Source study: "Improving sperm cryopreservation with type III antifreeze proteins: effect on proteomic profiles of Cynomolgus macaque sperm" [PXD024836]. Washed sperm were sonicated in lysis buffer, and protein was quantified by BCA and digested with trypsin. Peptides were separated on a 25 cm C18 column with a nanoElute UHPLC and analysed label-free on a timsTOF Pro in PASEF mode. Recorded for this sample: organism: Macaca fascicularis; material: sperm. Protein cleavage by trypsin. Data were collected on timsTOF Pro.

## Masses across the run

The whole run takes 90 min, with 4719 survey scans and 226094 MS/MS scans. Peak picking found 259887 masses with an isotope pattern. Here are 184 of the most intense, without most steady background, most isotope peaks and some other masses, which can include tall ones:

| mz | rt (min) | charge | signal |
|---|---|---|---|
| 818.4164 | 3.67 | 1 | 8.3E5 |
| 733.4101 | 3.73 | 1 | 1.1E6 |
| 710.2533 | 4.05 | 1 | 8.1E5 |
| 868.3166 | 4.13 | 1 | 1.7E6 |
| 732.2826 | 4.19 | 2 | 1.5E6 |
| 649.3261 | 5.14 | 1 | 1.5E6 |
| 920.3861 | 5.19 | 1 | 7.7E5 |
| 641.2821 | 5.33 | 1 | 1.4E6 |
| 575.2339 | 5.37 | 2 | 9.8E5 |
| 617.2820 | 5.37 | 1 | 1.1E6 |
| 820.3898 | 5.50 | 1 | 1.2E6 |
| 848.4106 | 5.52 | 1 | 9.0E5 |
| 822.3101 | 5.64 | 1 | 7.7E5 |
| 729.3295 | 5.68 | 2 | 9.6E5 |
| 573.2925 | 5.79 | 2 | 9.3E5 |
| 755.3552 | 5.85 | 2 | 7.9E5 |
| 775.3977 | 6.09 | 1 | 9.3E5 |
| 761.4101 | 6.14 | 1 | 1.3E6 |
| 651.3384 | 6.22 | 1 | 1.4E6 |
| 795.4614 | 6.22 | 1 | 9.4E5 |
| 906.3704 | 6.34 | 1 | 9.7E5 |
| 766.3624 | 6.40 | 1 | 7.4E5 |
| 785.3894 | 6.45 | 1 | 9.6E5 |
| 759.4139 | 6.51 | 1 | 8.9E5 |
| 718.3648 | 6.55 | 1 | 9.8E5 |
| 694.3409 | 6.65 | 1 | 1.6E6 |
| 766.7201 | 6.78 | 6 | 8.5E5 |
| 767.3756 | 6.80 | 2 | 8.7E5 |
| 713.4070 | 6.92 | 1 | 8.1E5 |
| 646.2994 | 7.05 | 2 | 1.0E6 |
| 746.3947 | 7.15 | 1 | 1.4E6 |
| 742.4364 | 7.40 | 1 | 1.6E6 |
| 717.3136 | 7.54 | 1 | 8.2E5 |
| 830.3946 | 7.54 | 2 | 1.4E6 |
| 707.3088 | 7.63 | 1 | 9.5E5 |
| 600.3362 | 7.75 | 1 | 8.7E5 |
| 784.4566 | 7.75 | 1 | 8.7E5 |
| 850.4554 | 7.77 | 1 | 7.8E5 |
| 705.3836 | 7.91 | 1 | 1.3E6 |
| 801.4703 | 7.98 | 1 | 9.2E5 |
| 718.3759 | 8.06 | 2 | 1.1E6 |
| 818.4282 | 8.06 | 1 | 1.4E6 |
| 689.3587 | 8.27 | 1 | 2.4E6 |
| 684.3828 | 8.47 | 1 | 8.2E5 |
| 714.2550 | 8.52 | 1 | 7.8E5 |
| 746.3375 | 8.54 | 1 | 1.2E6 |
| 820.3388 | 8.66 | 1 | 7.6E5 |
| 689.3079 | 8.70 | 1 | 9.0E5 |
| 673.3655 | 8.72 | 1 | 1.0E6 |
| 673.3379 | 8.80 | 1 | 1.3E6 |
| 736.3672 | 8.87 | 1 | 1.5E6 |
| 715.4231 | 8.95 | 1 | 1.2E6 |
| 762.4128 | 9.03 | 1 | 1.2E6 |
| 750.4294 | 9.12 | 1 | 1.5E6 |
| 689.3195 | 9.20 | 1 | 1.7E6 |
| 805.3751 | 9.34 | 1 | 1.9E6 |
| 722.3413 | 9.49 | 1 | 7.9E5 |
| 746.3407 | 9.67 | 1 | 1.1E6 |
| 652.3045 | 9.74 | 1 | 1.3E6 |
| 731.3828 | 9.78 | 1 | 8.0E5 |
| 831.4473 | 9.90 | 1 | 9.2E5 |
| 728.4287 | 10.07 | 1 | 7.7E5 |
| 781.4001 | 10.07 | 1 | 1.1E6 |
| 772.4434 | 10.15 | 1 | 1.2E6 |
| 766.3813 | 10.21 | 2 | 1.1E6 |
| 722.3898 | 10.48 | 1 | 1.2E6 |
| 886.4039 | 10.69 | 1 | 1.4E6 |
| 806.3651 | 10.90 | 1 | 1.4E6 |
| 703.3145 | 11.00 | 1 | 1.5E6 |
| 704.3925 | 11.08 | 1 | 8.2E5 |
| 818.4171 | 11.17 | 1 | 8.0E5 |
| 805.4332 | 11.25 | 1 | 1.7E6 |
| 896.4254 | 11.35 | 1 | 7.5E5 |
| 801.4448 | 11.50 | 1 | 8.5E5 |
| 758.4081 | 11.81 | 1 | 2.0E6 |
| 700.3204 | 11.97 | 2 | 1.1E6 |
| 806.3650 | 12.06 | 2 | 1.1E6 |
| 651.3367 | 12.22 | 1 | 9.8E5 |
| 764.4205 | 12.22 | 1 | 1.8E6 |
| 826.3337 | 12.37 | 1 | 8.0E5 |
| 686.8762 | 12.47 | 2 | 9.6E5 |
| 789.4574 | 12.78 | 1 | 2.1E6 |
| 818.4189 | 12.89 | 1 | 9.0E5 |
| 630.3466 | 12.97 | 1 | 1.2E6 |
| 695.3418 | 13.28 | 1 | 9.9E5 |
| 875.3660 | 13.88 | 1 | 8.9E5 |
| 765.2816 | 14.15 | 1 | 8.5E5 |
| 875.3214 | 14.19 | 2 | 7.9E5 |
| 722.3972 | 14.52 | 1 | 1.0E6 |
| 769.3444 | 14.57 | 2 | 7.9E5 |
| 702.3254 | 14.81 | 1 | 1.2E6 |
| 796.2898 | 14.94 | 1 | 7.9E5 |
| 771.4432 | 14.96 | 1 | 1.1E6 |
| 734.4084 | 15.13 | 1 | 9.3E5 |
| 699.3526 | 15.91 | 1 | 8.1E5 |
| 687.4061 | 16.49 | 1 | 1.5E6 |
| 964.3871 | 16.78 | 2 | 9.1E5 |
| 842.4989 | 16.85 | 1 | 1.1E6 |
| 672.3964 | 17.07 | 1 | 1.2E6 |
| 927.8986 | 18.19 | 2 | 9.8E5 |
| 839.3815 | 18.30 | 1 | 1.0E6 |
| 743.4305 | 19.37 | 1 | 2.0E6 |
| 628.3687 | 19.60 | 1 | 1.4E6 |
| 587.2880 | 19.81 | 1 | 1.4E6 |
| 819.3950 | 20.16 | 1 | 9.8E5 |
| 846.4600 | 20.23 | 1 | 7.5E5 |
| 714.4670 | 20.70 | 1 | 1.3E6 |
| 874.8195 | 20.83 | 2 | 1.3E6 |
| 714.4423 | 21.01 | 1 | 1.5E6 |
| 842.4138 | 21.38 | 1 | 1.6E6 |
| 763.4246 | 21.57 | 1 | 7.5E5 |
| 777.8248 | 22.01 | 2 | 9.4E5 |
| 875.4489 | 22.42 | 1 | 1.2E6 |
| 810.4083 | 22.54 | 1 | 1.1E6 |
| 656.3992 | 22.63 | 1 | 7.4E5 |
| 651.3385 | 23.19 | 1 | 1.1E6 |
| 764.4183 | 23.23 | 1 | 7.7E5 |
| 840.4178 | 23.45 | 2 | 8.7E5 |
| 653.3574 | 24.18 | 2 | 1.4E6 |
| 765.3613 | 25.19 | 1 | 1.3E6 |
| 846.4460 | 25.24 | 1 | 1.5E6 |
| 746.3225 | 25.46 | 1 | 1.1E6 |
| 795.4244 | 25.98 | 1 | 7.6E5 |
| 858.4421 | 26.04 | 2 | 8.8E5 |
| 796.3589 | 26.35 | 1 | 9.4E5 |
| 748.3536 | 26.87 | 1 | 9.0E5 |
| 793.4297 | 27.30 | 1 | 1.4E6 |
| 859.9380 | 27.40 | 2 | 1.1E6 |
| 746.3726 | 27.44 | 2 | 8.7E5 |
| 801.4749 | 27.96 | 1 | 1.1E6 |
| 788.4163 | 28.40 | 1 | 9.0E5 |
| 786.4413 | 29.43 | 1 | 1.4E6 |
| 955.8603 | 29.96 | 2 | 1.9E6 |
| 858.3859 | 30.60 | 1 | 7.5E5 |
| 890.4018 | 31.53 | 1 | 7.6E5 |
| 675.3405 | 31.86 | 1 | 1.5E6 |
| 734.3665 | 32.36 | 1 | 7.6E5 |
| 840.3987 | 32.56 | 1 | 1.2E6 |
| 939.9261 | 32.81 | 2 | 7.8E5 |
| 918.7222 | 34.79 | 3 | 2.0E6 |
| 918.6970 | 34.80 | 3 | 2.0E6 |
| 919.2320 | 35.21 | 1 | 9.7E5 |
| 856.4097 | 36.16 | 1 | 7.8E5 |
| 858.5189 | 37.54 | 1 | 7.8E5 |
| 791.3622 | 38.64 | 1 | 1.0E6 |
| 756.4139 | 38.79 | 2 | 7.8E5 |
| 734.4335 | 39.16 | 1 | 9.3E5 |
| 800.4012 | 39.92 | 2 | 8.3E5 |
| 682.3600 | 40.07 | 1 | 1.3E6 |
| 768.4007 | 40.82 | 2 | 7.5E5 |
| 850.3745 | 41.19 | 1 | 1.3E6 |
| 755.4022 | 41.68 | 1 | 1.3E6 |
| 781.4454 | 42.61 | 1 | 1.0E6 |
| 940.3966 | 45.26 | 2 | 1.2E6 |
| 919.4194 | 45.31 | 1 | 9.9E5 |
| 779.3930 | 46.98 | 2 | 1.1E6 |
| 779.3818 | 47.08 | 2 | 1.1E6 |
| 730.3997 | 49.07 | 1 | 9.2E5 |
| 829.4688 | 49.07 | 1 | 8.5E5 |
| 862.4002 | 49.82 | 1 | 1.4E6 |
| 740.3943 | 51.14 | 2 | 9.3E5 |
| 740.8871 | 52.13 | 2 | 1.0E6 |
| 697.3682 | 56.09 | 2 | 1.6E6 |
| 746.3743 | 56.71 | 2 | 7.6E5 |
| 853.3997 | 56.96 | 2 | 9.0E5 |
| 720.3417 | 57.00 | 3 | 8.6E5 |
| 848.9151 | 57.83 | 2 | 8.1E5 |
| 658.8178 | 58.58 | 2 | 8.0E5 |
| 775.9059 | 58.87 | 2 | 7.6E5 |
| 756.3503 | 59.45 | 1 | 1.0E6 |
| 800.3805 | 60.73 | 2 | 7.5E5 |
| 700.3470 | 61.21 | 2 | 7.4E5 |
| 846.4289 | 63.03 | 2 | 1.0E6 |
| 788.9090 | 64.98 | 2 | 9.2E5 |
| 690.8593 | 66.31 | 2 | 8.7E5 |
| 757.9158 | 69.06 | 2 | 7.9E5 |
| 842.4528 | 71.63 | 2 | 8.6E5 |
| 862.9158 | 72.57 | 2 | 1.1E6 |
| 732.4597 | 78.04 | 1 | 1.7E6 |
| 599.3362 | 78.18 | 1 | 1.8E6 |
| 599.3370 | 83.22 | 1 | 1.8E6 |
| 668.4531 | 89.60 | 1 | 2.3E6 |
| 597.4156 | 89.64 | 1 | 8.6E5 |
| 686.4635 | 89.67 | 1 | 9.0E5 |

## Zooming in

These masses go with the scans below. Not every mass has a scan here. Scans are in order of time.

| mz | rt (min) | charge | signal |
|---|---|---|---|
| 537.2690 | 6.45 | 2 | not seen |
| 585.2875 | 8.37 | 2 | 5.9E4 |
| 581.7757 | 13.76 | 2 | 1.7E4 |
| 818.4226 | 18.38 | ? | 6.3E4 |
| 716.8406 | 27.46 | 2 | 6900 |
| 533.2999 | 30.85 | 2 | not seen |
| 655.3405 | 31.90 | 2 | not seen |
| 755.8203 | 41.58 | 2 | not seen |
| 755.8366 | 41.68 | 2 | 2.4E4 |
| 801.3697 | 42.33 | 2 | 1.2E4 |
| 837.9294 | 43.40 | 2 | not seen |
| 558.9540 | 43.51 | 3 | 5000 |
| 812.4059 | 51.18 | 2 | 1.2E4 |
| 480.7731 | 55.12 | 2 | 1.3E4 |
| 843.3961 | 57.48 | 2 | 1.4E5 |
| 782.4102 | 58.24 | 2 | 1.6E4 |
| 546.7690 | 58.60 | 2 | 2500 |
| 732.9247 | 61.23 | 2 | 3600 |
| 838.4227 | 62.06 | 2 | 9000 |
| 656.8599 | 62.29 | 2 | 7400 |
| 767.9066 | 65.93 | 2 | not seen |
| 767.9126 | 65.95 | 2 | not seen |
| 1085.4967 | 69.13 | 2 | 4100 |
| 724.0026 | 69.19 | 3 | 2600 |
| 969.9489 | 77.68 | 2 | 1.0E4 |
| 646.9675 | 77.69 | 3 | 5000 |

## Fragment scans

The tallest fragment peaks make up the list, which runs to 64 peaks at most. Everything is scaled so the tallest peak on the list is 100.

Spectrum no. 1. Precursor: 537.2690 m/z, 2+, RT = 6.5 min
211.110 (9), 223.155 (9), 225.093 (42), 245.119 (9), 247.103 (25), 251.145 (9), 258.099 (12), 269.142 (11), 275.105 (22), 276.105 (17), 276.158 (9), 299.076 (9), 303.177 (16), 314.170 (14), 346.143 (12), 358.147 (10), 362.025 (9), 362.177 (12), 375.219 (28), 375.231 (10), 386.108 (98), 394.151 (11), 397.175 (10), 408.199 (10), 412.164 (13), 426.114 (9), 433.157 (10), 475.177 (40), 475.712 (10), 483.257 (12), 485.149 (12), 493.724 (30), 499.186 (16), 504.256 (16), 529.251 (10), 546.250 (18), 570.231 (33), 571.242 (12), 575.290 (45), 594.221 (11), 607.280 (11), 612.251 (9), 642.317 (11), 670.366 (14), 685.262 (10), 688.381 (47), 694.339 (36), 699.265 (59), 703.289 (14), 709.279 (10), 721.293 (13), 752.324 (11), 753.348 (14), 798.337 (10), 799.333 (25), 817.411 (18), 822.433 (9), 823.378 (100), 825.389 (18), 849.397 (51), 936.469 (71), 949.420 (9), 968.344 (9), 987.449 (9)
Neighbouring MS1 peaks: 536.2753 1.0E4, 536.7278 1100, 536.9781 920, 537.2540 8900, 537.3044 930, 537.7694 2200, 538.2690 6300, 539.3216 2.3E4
Peptide candidates:
* HLEYVEQR (prob. 0.99)
Labelled peaks: 223.16 is a2 | 251.15 is b2 | 303.18 is y2 | 362.18 is b3-H2O | 642.32 is b5 | 694.34 is y5 | 753.35 is b6-H2O | 823.38 is y6 | 936.47 is y7

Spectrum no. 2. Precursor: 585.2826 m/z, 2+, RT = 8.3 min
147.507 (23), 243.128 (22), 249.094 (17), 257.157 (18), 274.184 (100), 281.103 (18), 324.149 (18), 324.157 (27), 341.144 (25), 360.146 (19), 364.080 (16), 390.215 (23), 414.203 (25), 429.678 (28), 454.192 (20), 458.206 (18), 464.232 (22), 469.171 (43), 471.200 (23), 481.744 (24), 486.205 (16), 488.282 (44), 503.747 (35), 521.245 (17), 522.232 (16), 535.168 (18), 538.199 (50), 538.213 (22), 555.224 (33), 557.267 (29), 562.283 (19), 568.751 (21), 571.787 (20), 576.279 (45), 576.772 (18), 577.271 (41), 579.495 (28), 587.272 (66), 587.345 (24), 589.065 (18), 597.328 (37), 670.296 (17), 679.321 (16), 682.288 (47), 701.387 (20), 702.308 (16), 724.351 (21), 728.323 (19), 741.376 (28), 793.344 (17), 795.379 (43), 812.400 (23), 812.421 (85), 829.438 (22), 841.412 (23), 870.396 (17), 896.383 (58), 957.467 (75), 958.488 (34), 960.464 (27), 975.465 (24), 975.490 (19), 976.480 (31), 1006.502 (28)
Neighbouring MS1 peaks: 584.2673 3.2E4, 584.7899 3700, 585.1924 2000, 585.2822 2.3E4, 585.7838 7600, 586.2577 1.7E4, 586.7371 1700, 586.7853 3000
Peptide candidates:
* GHYQ(-17.03)NVVDVR (prob. 0.50)
* GHYQN(-17.03)VVDVR (prob. 0.10)
Same sequence; the site is what is uncertain.
Labelled peaks under the best match: 257.16 is y2-NH3 | 274.18 is y2 | 469.17 is b4 | 488.28 is y4 | 576.28 is precursor-H2O++ | 576.77 is precursor-NH3++ | 587.35 is y5 | 682.29 is b6 | 701.39 is y6 | 812.42 is y7 | 896.38 is b8 | 957.47 is y8-H2O | 975.49 is y8

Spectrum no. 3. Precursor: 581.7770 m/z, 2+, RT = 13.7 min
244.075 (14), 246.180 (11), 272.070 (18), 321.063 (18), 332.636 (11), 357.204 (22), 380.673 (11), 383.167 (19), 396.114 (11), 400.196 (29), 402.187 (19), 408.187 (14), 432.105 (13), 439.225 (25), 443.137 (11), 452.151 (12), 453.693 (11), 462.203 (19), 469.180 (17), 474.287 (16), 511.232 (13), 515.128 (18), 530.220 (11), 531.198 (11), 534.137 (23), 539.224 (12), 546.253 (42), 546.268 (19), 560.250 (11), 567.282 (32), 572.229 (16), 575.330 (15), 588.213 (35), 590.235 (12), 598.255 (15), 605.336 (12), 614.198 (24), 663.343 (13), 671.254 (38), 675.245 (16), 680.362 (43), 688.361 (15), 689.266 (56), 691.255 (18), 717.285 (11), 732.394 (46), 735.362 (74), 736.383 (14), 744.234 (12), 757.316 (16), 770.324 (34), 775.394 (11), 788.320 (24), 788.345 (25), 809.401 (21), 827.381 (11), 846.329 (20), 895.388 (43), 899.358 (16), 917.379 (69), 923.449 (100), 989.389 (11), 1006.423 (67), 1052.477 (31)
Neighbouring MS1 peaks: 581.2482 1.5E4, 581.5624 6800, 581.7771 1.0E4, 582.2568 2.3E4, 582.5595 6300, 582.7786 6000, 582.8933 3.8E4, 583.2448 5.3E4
Peptide candidates:
* ALT(-18.01)C(+57.02)C(+57.02)TVEVK (prob. 0.85)
Labelled peaks: 246.18 is y2 | 357.20 is y3-H2O | 474.29 is y4 | 546.27 is y9++ | 575.33 is y5 | 588.21 is b5 | 671.25 is b6-H2O | 689.27 is b6 | 735.36 is y6 | 770.32 is b7-H2O | 788.35 is b7 | 895.39 is y7 | 899.36 is b8-H2O | 917.38 is b8

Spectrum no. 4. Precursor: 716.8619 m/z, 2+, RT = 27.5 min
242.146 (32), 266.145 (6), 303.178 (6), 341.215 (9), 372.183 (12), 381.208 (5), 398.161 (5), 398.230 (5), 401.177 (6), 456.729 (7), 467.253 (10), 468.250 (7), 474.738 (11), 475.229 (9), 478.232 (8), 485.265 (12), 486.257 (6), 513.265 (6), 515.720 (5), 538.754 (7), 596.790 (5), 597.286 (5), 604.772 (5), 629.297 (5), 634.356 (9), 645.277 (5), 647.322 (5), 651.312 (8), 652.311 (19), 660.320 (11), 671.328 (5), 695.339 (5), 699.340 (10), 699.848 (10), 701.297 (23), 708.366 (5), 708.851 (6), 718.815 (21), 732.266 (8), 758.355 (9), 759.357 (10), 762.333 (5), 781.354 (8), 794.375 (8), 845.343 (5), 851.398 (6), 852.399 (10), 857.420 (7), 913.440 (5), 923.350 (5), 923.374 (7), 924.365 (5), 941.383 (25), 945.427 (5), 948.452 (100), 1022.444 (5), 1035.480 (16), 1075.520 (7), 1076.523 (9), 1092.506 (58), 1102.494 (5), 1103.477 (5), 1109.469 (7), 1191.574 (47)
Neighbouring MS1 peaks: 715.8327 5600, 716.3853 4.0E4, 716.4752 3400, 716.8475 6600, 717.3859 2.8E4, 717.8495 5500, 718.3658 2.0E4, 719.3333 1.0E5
Peptide candidates:
* IQVGSPGC(+57.02)C(+57.02)IITK (prob. 0.99)
Labelled peaks: 242.15 is b2 | 341.22 is b3 | 372.18 is internal-QVGS | 381.21 is b4-NH3 | 398.23 is b4 | 467.25 is b5-H2O | 474.74 is y8++ | 485.27 is b5 | 634.36 is y5 | 651.31 is y12-H2O++ | 660.32 is y12++ | 781.35 is b8-H2O | 794.38 is y6 | 851.40 is y7 | 941.38 is b9-H2O | 948.45 is y8 | 1035.48 is y9 | 1092.51 is y10 | 1191.57 is y11

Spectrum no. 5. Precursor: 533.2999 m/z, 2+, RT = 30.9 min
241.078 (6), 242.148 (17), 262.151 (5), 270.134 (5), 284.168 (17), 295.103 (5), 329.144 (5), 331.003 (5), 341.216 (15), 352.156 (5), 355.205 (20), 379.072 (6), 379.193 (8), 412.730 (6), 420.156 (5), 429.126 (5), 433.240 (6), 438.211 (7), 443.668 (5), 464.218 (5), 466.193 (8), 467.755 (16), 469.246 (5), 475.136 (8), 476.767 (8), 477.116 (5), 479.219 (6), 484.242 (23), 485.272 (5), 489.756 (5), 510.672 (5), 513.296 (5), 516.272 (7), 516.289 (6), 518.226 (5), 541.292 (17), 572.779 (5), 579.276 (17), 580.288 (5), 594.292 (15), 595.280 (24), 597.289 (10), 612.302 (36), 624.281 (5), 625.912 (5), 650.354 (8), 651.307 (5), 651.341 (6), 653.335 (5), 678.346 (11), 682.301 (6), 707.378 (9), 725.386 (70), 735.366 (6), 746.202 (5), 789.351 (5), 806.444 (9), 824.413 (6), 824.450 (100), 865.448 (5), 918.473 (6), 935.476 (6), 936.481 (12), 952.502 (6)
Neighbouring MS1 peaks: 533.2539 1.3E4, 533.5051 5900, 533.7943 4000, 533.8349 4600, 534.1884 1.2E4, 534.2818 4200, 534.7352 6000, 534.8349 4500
Peptide candidates:
* LQVLQEAHK (prob. 0.99)
Labelled peaks: 242.15 is b2 | 284.17 is y2 | 329.14 is internal-QEA | 341.22 is b3 | 355.21 is y3 | 412.73 is y7++ | 467.76 is y8-H2O++ | 484.24 is y4 | 594.29 is y5-H2O | 595.28 is y5-NH3 | 612.30 is y5 | 707.38 is y6-H2O | 725.39 is y6 | 806.44 is y7-H2O | 824.45 is y7 | 935.48 is y8-NH3 | 952.50 is y8

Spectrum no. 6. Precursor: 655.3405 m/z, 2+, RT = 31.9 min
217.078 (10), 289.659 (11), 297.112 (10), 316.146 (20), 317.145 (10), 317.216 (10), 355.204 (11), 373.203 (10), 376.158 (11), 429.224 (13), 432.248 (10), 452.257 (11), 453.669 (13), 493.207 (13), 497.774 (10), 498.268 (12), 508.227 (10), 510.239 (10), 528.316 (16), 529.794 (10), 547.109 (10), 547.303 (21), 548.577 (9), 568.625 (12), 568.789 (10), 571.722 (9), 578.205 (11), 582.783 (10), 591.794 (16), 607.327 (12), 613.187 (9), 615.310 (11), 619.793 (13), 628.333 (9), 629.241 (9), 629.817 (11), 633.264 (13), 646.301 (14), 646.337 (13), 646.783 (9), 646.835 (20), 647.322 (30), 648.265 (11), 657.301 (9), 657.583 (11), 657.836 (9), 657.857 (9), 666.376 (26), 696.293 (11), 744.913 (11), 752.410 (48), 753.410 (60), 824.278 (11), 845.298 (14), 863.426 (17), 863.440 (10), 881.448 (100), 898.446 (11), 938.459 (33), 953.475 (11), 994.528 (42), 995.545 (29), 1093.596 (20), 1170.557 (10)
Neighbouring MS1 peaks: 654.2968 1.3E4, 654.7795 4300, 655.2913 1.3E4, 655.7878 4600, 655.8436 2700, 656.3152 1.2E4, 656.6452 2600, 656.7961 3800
Peptide candidates:
* SEVIESHRPQK (prob. 0.99)
Labelled peaks: 217.08 is b2 | 316.15 is b3 | 429.22 is b4 | 497.77 is y8++ | 510.24 is internal-ESHR | 528.32 is y4 | 547.30 is y9++ | 646.34 is precursor-H2O++ | 646.84 is precursor-NH3++ | 752.41 is y6 | 863.44 is y7-H2O | 881.45 is y7 | 938.46 is b8 | 994.53 is y8 | 1093.60 is y9

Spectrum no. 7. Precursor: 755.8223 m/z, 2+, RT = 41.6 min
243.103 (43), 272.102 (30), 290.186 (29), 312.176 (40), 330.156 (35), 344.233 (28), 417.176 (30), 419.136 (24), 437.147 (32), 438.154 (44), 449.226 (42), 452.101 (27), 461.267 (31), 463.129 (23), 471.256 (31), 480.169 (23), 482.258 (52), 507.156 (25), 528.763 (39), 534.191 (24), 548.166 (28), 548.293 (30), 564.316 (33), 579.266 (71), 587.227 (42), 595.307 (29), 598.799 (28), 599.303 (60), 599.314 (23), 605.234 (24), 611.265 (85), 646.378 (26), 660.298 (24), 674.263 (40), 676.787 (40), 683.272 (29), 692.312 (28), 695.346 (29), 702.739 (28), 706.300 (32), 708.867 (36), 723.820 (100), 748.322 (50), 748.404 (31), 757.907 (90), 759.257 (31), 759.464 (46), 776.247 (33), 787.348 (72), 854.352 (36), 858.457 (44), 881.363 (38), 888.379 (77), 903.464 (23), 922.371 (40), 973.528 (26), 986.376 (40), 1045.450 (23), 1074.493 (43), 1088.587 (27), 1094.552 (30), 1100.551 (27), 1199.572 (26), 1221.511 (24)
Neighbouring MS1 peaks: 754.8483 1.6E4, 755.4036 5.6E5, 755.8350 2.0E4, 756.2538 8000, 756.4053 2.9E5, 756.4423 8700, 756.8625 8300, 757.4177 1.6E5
Peptide candidates:
* ASMM(+15.99)SVTLSC(+57.02)DHR (prob. 0.99)
Labelled peaks: 272.10 is b3-H2O | 312.18 is y2 | 419.14 is b4-H2O | 437.15 is b4 | 579.27 is y10-CH4SO++ | 587.23 is y4 | 605.23 is b6-H2O | 611.27 is y10++ | 660.30 is b7-CH4SO | 674.26 is y5 | 676.79 is y11++ | 723.82 is precursor-CH4SO++ | 787.35 is y6 | 888.38 is y7 | 1074.49 is y9 | 1221.51 is y10

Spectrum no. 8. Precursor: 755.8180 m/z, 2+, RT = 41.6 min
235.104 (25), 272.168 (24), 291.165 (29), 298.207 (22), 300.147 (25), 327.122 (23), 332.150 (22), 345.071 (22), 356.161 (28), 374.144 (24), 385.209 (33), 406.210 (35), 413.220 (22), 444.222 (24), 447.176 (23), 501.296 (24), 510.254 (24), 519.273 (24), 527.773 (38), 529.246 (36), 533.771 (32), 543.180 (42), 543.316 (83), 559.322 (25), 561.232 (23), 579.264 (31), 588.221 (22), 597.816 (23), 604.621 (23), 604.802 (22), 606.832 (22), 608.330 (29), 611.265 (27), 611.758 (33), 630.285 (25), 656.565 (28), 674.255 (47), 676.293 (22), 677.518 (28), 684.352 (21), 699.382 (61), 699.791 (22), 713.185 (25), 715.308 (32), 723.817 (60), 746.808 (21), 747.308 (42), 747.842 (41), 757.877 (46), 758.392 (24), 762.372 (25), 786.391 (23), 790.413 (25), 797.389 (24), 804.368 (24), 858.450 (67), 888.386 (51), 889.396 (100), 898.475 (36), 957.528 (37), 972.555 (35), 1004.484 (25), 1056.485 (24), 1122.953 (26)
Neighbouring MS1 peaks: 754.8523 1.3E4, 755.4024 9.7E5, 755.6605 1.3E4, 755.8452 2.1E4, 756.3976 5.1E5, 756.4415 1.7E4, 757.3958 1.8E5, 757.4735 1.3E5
Peptide candidates:
* ASMM(+15.99)SVTLSC(+57.02)DHR (prob. 0.35)
Labelled peaks: 529.25 is y9-NH3++ | 611.27 is y10++ | 674.26 is y5 | 746.81 is precursor-H2O++ | 747.31 is precursor-NH3++ | 888.39 is y7 | 1056.49 is y9-H2O

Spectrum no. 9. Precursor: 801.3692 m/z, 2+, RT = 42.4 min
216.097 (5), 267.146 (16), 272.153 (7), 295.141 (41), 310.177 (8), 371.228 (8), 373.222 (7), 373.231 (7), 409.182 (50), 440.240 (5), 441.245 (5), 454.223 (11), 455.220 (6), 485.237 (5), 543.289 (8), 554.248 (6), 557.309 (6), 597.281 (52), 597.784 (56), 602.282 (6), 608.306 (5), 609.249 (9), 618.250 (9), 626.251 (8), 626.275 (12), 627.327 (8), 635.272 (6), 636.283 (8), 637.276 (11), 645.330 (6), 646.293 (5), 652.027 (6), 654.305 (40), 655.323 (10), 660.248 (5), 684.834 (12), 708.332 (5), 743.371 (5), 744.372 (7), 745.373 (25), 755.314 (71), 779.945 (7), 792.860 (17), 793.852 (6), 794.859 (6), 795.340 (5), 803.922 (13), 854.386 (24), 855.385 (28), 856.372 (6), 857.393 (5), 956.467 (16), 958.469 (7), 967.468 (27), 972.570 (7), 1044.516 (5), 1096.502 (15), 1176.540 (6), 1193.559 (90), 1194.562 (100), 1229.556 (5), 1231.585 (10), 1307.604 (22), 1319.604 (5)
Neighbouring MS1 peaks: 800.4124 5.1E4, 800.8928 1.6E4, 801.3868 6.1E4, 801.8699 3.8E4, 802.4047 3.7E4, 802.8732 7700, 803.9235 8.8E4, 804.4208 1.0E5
Peptide candidates:
* FFNPELVENSDYK (prob. 0.99)
Labelled peaks: 267.15 is a2 | 295.14 is b2 | 310.18 is y2 | 409.18 is b3 | 454.22 is internal-NPEL | 597.28 is y10++ | 597.78 is y10++ 13C | 609.25 is y5-NH3 | 618.25 is b5-NH3 | 626.28 is y5 | 635.27 is b5 | 654.31 is y11++ | 755.31 is y6 | 792.86 is precursor-NH3++ | 854.39 is y7 | 958.47 is b8-H2O | 967.47 is y8 | 1096.50 is y9 | 1176.54 is y10-NH3 | 1193.56 is y10 | 1194.56 is y10 13C | 1307.60 is y11

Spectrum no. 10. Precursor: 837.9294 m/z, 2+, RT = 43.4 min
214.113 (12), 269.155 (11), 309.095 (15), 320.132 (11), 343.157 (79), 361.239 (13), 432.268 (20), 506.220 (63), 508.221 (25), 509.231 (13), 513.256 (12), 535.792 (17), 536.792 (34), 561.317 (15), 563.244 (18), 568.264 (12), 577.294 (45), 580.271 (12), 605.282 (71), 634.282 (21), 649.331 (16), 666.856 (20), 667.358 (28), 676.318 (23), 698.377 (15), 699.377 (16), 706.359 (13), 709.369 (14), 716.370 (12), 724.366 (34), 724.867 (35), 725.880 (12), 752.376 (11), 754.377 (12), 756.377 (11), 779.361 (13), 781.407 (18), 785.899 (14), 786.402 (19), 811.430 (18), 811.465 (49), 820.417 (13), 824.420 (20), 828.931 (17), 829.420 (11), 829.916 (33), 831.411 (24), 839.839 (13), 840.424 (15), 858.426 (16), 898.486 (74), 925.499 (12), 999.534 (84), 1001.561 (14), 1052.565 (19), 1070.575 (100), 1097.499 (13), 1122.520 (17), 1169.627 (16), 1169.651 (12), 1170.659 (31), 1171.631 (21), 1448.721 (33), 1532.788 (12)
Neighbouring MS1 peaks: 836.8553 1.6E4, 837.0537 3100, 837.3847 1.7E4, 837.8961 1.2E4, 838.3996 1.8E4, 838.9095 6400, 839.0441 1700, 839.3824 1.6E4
Peptide candidates:
* NLDYVATSIHEAITK (prob. 0.99)
Labelled peaks: 343.16 is b3 | 361.24 is y3 | 506.22 is b4 | 535.79 is y10++ | 561.32 is y5 | 577.29 is a5 | 605.28 is b5 | 666.86 is y12++ | 667.36 is y12++ 13C | 676.32 is b6 | 698.38 is y6 | 724.37 is y13++ | 724.87 is y13++ 13C | 756.38 is b14-NH3++ | 811.47 is y7 | 828.93 is precursor-H2O++ | 829.42 is precursor-NH3++ | 898.49 is y8 | 999.53 is y9 | 1052.57 is y10-H2O | 1070.58 is y10 | 1097.50 is b10-NH3 | 1169.65 is y11

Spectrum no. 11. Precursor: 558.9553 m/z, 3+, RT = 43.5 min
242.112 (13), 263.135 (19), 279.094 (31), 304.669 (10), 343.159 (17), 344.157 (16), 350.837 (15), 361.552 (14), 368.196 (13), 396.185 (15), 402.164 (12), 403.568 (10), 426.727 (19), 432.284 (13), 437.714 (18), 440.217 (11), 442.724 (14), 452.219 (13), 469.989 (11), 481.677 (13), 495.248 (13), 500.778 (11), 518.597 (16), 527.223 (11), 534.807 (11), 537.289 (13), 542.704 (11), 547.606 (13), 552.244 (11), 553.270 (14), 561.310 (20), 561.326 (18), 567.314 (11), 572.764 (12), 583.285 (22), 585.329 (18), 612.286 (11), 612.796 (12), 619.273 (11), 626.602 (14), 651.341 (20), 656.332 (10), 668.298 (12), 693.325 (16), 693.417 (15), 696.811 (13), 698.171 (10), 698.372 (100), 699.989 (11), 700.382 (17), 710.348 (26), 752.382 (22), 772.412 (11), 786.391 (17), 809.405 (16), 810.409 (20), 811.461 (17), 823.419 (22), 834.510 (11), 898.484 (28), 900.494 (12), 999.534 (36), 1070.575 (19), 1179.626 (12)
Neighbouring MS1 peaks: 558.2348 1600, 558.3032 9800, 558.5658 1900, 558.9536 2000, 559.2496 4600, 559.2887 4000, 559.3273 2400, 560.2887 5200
Same neutral mass as scan 10, at another charge and at about the same time. The peaks in common include that scan's b3, y5, y6, y7, y8, y9 and y10.
Peptide candidates:
* NLDYVATSIHEAITK (prob. 0.99)
Labelled peaks: 343.16 is b3 | 432.28 is y4 | 561.33 is y5 | 585.33 is y11++ | 698.37 is y6 | 772.41 is y14-NH3++ | 811.46 is y7 | 898.48 is y8 | 999.53 is y9 | 1070.58 is y10

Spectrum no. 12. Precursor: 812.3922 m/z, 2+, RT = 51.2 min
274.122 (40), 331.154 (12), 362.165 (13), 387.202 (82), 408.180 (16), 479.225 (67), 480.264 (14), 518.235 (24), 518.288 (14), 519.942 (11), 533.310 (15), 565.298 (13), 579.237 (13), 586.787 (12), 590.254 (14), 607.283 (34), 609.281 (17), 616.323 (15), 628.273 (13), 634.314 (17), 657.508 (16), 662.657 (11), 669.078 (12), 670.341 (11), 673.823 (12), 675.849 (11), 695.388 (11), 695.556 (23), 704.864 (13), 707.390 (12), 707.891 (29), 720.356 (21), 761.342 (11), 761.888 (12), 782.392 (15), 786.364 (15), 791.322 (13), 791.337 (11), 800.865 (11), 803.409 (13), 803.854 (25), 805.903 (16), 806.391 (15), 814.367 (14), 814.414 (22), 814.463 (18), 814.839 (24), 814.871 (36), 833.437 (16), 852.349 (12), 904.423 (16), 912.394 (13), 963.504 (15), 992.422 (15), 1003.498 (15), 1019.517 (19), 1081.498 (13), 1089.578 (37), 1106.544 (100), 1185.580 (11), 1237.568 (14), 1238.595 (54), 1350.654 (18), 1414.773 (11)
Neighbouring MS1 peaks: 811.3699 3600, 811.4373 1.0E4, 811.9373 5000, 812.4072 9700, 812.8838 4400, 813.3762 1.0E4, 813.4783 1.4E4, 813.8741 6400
Peptide candidates:
* LC(+57.02)LMSGEIIQMNSK (prob. 0.99)
Labelled peaks: 274.12 is b2 | 331.15 is y3-NH3 | 387.20 is b3 | 479.23 is y4 | 518.24 is b4 | 590.25 is y5-NH3 | 607.28 is y5 | 675.85 is y12++ | 720.36 is y6 | 791.34 is b7 | 803.41 is precursor-H2O++ | 833.44 is y7 | 904.42 is b8 | 1019.52 is y9 | 1106.54 is y10 | 1237.57 is y11 | 1350.65 is y12

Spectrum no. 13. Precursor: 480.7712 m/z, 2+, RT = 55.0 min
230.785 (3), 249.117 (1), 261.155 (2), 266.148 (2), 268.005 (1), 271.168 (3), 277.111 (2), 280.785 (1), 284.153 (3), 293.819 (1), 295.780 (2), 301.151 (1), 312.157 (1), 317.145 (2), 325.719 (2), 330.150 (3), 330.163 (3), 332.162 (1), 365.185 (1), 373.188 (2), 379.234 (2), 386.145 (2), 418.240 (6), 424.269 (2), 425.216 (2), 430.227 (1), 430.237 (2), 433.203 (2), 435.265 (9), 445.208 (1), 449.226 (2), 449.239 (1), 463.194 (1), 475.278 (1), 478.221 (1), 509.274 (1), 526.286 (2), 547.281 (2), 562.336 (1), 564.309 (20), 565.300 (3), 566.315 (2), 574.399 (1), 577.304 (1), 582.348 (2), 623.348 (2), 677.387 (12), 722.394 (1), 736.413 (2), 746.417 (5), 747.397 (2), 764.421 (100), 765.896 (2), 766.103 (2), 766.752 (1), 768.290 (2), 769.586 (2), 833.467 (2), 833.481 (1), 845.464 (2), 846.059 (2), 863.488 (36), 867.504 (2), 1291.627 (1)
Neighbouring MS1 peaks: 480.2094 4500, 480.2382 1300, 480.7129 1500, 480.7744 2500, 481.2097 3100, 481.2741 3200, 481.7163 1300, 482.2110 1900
Peptide candidates:
* PVSIEFIR (prob. 0.99)
Labelled peaks: 261.16 is internal-FI | 266.15 is b3-H2O | 271.17 is y2-NH3 | 284.15 is b3 | 330.16 is internal-SIE | 379.23 is b4-H2O | 418.24 is y3-NH3 | 435.27 is y3 | 526.29 is b5 | 547.28 is y4-NH3 | 564.31 is y4 | 677.39 is y5 | 746.42 is y6-H2O | 747.40 is y6-NH3 | 764.42 is y6 | 845.46 is y7-H2O | 863.49 is y7

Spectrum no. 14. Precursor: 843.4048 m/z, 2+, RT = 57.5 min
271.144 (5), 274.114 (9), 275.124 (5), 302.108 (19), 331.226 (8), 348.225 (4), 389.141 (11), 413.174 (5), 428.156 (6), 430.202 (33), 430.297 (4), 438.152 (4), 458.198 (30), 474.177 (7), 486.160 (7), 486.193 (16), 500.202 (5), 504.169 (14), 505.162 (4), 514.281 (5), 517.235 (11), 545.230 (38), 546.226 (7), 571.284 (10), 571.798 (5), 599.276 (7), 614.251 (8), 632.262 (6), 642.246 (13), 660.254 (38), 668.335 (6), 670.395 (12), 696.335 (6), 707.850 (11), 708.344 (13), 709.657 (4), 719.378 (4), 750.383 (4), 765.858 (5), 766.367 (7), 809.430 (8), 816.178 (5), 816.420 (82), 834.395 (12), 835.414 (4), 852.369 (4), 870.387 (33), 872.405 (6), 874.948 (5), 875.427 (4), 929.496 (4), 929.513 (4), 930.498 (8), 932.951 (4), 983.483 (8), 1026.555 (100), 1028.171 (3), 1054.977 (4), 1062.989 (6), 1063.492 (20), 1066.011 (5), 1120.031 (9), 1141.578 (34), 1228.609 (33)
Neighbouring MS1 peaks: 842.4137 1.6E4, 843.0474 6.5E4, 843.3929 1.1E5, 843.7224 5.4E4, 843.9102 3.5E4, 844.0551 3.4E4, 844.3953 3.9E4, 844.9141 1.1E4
Peptide candidates:
* GVDWSDPLPEC(+57.02)VIAK (prob. 0.99)
Labelled peaks: 274.11 is internal-WS | 302.11 is internal-DW | 331.23 is y3 | 389.14 is internal-DWS | 430.20 is a4 | 430.30 is y4 | 458.20 is b4 | 486.19 is internal-WSDP | 504.17 is internal-DWSD | 517.24 is a5 | 545.23 is b5 | 599.28 is internal-PEC(+57.02)VI | 632.26 is a6 | 642.25 is b6-H2O | 660.25 is b6 | 696.34 is internal-PLPEC(+57.02)V | 707.85 is y12++ | 816.42 is y7 | 834.40 is precursor-H2O++ | 870.39 is b8 | 929.50 is y8 | 1026.56 is y9 | 1141.58 is y10 | 1228.61 is y11

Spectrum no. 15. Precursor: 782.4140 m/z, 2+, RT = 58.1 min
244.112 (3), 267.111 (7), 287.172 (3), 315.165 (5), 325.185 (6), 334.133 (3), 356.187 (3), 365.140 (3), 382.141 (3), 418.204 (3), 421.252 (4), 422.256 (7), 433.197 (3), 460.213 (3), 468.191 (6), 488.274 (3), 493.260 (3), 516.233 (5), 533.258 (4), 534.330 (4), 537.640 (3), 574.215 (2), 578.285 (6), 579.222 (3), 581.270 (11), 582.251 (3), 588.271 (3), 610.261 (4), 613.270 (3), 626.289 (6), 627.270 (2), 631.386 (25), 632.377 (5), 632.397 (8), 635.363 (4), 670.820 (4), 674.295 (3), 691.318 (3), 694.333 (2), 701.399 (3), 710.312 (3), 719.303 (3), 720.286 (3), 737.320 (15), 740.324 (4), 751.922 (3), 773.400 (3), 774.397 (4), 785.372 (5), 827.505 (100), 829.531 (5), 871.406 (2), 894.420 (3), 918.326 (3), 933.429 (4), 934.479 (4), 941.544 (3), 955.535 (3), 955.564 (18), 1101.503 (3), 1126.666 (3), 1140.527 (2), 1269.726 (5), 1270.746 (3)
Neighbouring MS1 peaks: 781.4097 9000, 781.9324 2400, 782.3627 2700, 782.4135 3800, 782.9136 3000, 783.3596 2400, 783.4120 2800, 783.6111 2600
Peptide candidates:
* YMSGGLQPVPIVFR (prob. 0.99)
Labelled peaks: 267.11 is a2 | 315.17 is internal-SGGL | 325.19 is internal-QPV | 356.19 is internal-GGLQ | 382.14 is b3 | 421.25 is y3 | 534.33 is y4 | 631.39 is y5 | 635.36 is y12++ | 737.32 is b7 | 827.51 is y7 | 955.56 is y8 | 1269.73 is y12

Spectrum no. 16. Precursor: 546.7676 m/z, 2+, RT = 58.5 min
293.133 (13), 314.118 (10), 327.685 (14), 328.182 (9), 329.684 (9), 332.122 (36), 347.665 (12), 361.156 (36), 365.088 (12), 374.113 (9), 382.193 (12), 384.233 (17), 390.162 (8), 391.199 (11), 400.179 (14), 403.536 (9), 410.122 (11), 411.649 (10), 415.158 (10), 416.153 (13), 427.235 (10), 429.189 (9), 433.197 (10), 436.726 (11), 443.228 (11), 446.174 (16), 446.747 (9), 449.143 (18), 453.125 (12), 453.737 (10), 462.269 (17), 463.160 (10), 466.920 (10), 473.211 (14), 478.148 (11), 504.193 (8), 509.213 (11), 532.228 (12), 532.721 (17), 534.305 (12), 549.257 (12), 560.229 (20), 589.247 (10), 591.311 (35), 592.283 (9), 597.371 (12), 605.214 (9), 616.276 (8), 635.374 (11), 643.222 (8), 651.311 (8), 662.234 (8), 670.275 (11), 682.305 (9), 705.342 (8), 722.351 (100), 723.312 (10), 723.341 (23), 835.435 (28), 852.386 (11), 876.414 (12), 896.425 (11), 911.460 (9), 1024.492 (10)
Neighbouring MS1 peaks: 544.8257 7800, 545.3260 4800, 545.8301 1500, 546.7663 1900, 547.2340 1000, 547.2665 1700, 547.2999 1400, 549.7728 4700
Peptide candidates:
* AADIMEAMLK (prob. 0.75)
Labelled peaks: 462.27 is y4 | 591.31 is y5 | 705.34 is y6-NH3 | 722.35 is y6 | 835.44 is y7

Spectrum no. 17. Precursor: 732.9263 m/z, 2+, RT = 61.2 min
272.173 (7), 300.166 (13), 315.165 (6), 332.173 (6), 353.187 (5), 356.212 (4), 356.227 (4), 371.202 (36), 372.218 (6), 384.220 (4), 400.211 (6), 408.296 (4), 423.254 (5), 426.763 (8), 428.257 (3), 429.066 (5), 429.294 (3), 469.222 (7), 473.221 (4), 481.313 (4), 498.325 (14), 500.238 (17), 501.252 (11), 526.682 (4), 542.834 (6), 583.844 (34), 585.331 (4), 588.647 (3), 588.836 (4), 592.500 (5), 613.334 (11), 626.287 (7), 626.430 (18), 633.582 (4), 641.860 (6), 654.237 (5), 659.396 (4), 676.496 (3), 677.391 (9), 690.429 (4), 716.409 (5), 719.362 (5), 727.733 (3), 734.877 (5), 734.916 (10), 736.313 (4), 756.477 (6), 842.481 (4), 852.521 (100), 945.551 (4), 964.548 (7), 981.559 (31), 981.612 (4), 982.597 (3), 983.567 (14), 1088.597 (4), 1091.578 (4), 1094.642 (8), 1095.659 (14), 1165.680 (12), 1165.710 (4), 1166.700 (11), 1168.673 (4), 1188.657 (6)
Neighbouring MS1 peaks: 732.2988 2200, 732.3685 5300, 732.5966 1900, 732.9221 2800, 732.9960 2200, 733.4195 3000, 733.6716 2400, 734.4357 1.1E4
Peptide candidates:
* LWALEPEKPLLR (prob. 0.85)
Labelled peaks: 272.17 is a2 | 300.17 is b2 | 371.20 is b3 | 426.76 is y7++ | 469.22 is internal-LEPE | 481.31 is y4-NH3 | 585.33 is a5 | 613.33 is b5 | 626.43 is y5 | 852.52 is y7 | 981.56 is y8 | 1094.64 is y9 | 1165.68 is y10

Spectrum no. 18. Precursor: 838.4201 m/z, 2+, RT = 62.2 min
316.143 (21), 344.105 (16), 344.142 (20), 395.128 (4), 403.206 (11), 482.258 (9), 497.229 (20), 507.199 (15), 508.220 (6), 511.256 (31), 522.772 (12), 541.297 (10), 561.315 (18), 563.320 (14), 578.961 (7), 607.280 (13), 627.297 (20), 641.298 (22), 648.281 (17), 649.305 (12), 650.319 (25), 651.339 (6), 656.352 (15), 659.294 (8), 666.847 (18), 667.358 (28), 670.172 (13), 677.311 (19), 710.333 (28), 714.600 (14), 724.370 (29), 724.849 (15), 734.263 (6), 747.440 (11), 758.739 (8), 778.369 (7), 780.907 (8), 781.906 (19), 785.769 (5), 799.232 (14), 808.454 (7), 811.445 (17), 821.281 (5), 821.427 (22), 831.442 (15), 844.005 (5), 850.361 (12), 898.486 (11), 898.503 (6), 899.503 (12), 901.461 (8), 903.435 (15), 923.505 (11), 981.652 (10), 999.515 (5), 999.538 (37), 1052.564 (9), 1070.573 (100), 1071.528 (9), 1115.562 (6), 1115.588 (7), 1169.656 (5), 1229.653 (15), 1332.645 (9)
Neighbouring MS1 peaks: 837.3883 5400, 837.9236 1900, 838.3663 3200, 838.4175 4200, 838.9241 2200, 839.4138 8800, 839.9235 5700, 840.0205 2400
Relative to scan 10, this peptide measures about 0.98 Da heavier. Shared peaks include that scan's y5, y8, y9, y10, y11, y12++ and y13++. Shifted by that mass: that scan's b3 to 344.14, b4 to 507.20, b6 to 677.31.
Peptide candidates:
* N(+0.98)LDYVATSIHEAITK (prob. 0.99)
Labelled peaks: 316.14 is a3 | 344.14 is b3 | 507.20 is b4 | 561.32 is y5 | 649.31 is b12-H2O++ | 659.29 is b6-H2O | 666.85 is y12++ | 677.31 is b6 | 724.37 is y13++ | 778.37 is b7 | 780.91 is y14++ | 811.45 is y7 | 898.50 is y8 | 999.54 is y9 | 1052.56 is y10-H2O | 1070.57 is y10 | 1169.66 is y11

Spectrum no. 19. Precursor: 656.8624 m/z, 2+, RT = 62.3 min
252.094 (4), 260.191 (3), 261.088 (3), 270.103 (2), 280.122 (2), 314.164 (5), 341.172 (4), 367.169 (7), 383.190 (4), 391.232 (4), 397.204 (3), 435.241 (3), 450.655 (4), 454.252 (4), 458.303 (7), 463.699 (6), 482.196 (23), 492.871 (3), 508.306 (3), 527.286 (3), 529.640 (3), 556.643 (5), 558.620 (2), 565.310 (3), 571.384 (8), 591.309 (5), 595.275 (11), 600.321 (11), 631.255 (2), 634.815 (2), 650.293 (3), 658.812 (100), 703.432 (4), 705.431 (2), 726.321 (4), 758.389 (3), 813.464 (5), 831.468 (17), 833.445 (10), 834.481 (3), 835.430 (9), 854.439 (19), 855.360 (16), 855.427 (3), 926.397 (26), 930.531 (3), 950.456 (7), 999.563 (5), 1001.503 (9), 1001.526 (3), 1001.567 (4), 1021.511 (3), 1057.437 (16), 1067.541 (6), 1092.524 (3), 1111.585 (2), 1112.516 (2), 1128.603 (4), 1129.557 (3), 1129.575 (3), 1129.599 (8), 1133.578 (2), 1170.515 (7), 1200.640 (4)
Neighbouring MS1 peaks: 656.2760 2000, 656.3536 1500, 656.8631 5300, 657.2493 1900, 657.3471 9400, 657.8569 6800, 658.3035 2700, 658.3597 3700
Peptide candidates:
* IAES(-18.01)VEMLILGR (prob. 0.40)
Labelled peaks: 314.16 is b3 | 383.19 is b4 | 458.30 is y4 | 571.38 is y5 | 591.31 is y11-H2O++ | 600.32 is y11++ | 813.46 is y7-H2O | 831.47 is y7 | 855.43 is b8 | 930.53 is y8 | 999.56 is y9 | 1111.59 is y10-NH3 | 1128.60 is y10

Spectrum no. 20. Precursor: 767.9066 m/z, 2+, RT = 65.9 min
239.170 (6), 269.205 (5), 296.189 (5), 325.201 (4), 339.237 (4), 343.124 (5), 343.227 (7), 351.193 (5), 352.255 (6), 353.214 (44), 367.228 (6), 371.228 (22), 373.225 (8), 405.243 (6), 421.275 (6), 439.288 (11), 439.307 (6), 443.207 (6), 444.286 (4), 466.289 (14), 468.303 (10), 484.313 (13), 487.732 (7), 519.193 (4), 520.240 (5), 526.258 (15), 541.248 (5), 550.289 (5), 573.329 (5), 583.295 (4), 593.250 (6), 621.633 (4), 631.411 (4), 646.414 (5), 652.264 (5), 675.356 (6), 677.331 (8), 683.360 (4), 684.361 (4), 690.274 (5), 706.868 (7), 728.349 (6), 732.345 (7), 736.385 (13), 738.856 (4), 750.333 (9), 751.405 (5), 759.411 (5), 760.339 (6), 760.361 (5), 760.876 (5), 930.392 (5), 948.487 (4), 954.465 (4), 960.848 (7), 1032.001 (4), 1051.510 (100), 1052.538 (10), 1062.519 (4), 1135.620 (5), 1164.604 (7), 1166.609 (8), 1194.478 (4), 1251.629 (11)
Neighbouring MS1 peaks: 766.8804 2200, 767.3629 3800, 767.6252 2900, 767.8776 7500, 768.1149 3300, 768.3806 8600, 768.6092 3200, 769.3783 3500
Peptide candidates:
* AVISLPSMYEGLVR (prob. 0.99)
Labelled peaks: 353.21 is b4-H2O | 371.23 is b4 | 444.29 is y4 | 466.29 is b5-H2O | 484.31 is b5 | 526.26 is y9++ | 573.33 is y5 | 736.39 is y6 | 759.41 is precursor-NH3++ | 954.47 is y8 | 1051.51 is y9 | 1164.60 is y10 | 1251.63 is y11

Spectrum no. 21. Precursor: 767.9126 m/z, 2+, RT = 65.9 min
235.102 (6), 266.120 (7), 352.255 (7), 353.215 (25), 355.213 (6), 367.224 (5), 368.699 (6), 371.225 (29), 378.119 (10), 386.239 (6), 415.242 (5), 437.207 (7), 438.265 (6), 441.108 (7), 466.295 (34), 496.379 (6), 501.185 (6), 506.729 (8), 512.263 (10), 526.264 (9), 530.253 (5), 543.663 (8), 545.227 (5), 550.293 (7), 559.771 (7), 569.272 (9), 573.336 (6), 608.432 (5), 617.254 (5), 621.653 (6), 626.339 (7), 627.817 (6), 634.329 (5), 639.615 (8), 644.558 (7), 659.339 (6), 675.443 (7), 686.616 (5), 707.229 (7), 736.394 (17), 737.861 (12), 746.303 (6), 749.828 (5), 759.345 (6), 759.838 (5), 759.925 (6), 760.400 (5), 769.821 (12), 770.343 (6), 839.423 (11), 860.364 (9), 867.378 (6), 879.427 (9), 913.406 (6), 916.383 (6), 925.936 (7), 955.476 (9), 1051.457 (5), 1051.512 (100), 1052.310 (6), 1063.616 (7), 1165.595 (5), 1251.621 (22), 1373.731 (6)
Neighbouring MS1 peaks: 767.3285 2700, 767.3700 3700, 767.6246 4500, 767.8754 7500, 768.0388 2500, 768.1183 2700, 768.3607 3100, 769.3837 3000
The same precursor as scan 20 and at about the same time. Recurring here: scan 20's b4, y5, y6, y9, y9++ and y11.
Peptide candidates:
* AVISLPSMYEGLVR (prob. 0.90)
Labelled peaks: 353.22 is b4-H2O | 371.23 is b4 | 466.30 is b5-H2O | 526.26 is y9++ | 573.34 is y5 | 736.39 is y6 | 1051.51 is y9 | 1251.62 is y11

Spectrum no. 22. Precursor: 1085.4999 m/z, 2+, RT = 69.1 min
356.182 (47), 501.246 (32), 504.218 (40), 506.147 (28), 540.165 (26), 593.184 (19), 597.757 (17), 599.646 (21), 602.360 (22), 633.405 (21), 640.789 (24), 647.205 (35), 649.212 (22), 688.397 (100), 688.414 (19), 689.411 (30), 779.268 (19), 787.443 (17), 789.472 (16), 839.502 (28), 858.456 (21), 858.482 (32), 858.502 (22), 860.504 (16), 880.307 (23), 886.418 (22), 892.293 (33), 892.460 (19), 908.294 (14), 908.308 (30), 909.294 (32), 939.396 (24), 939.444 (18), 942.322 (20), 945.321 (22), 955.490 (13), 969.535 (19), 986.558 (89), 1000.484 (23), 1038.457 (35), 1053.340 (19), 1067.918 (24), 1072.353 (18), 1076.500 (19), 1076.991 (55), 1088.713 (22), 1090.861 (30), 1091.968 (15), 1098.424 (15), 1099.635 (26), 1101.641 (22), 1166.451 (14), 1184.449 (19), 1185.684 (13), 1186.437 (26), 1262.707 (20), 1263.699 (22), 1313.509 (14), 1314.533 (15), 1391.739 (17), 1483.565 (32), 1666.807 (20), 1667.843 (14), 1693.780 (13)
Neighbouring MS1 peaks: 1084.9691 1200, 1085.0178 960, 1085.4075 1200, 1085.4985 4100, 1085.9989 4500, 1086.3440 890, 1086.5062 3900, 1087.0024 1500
Peptide candidates:
* C(+57.02)TDESWEYLQAVSNQLVK (prob. 0.90)
Labelled peaks: 506.15 is b4 | 593.18 is b5 | 688.40 is y6 | 779.27 is b6 | 858.50 is y8 | 880.31 is a7 | 908.31 is b7 | 969.54 is y9-NH3 | 986.56 is y9 | 1076.50 is precursor-H2O++ | 1076.99 is precursor-NH3++ | 1099.64 is y10 | 1166.45 is b9-H2O | 1184.45 is b9 | 1262.71 is y11 | 1391.74 is y12

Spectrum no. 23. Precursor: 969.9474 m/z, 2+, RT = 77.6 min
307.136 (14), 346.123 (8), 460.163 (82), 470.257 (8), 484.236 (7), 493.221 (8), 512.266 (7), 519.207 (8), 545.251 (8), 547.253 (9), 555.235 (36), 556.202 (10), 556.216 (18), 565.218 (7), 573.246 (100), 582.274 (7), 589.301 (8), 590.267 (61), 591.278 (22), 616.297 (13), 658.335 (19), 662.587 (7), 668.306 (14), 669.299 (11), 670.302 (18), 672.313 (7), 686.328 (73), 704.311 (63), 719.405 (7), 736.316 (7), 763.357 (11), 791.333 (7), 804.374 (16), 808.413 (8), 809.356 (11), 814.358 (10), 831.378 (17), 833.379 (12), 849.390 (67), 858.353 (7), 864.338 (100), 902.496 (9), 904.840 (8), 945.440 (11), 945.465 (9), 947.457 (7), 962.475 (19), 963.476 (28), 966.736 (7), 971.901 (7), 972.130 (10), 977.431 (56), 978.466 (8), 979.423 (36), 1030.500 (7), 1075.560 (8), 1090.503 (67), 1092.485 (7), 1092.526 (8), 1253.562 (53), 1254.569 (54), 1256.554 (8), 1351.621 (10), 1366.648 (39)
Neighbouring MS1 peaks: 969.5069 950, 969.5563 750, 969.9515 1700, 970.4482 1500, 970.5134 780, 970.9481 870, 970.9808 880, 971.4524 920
Peptide candidates:
* SEENILYLLC(+57.02)NPWC(+57.02)K (prob. 0.99)
Labelled peaks: 307.14 is y2 | 346.12 is b3 | 460.16 is b4 | 470.26 is internal-ENIL | 493.22 is y3 | 545.25 is a5 | 555.24 is b5-H2O | 556.22 is b5-NH3 | 573.25 is b5 | 590.27 is y4 | 658.34 is a6 | 669.30 is b6-NH3 | 686.33 is b6 | 704.31 is y5 | 831.38 is b7-H2O | 849.39 is b7 | 864.34 is y6 | 945.44 is b8-NH3 | 962.48 is b8 | 977.43 is y7 | 1075.56 is b9 | 1090.50 is y8 | 1253.56 is y9 | 1254.57 is y9 13C | 1366.65 is y10

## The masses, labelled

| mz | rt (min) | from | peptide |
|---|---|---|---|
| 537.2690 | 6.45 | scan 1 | HLEYVEQR |
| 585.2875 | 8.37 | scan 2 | GHYQ(-17.03)NVVDVR (uncertain) |
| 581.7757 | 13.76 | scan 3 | ALT(-18.01)C(+57.02)C(+57.02)TVEVK |
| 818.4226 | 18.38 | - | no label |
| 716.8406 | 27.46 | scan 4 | IQVGSPGC(+57.02)C(+57.02)IITK |
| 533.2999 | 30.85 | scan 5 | LQVLQEAHK |
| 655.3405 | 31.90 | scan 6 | SEVIESHRPQK |
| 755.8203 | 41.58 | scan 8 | ASMM(+15.99)SVTLSC(+57.02)DHR (only a guess) |
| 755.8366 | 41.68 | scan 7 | ASMM(+15.99)SVTLSC(+57.02)DHR |
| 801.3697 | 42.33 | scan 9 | FFNPELVENSDYK |
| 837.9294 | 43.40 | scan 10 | NLDYVATSIHEAITK |
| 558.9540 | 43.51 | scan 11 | NLDYVATSIHEAITK |
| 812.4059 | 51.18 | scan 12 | LC(+57.02)LMSGEIIQMNSK |
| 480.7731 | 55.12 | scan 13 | PVSIEFIR |
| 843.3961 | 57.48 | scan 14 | GVDWSDPLPEC(+57.02)VIAK |
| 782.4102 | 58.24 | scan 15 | YMSGGLQPVPIVFR |
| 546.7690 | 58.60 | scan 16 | AADIMEAMLK (uncertain) |
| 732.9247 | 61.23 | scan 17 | LWALEPEKPLLR |
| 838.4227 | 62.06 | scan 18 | N(+0.98)LDYVATSIHEAITK |
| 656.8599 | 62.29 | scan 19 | IAES(-18.01)VEMLILGR (only a guess) |
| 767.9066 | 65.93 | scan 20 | AVISLPSMYEGLVR |
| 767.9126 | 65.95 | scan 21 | AVISLPSMYEGLVR |
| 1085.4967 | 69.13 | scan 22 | C(+57.02)TDESWEYLQAVSNQLVK |
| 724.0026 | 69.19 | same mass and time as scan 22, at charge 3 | C(+57.02)TDESWEYLQAVSNQLVK |
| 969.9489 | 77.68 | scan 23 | SEENILYLLC(+57.02)NPWC(+57.02)K |
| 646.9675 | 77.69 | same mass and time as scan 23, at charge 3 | SEENILYLLC(+57.02)NPWC(+57.02)K |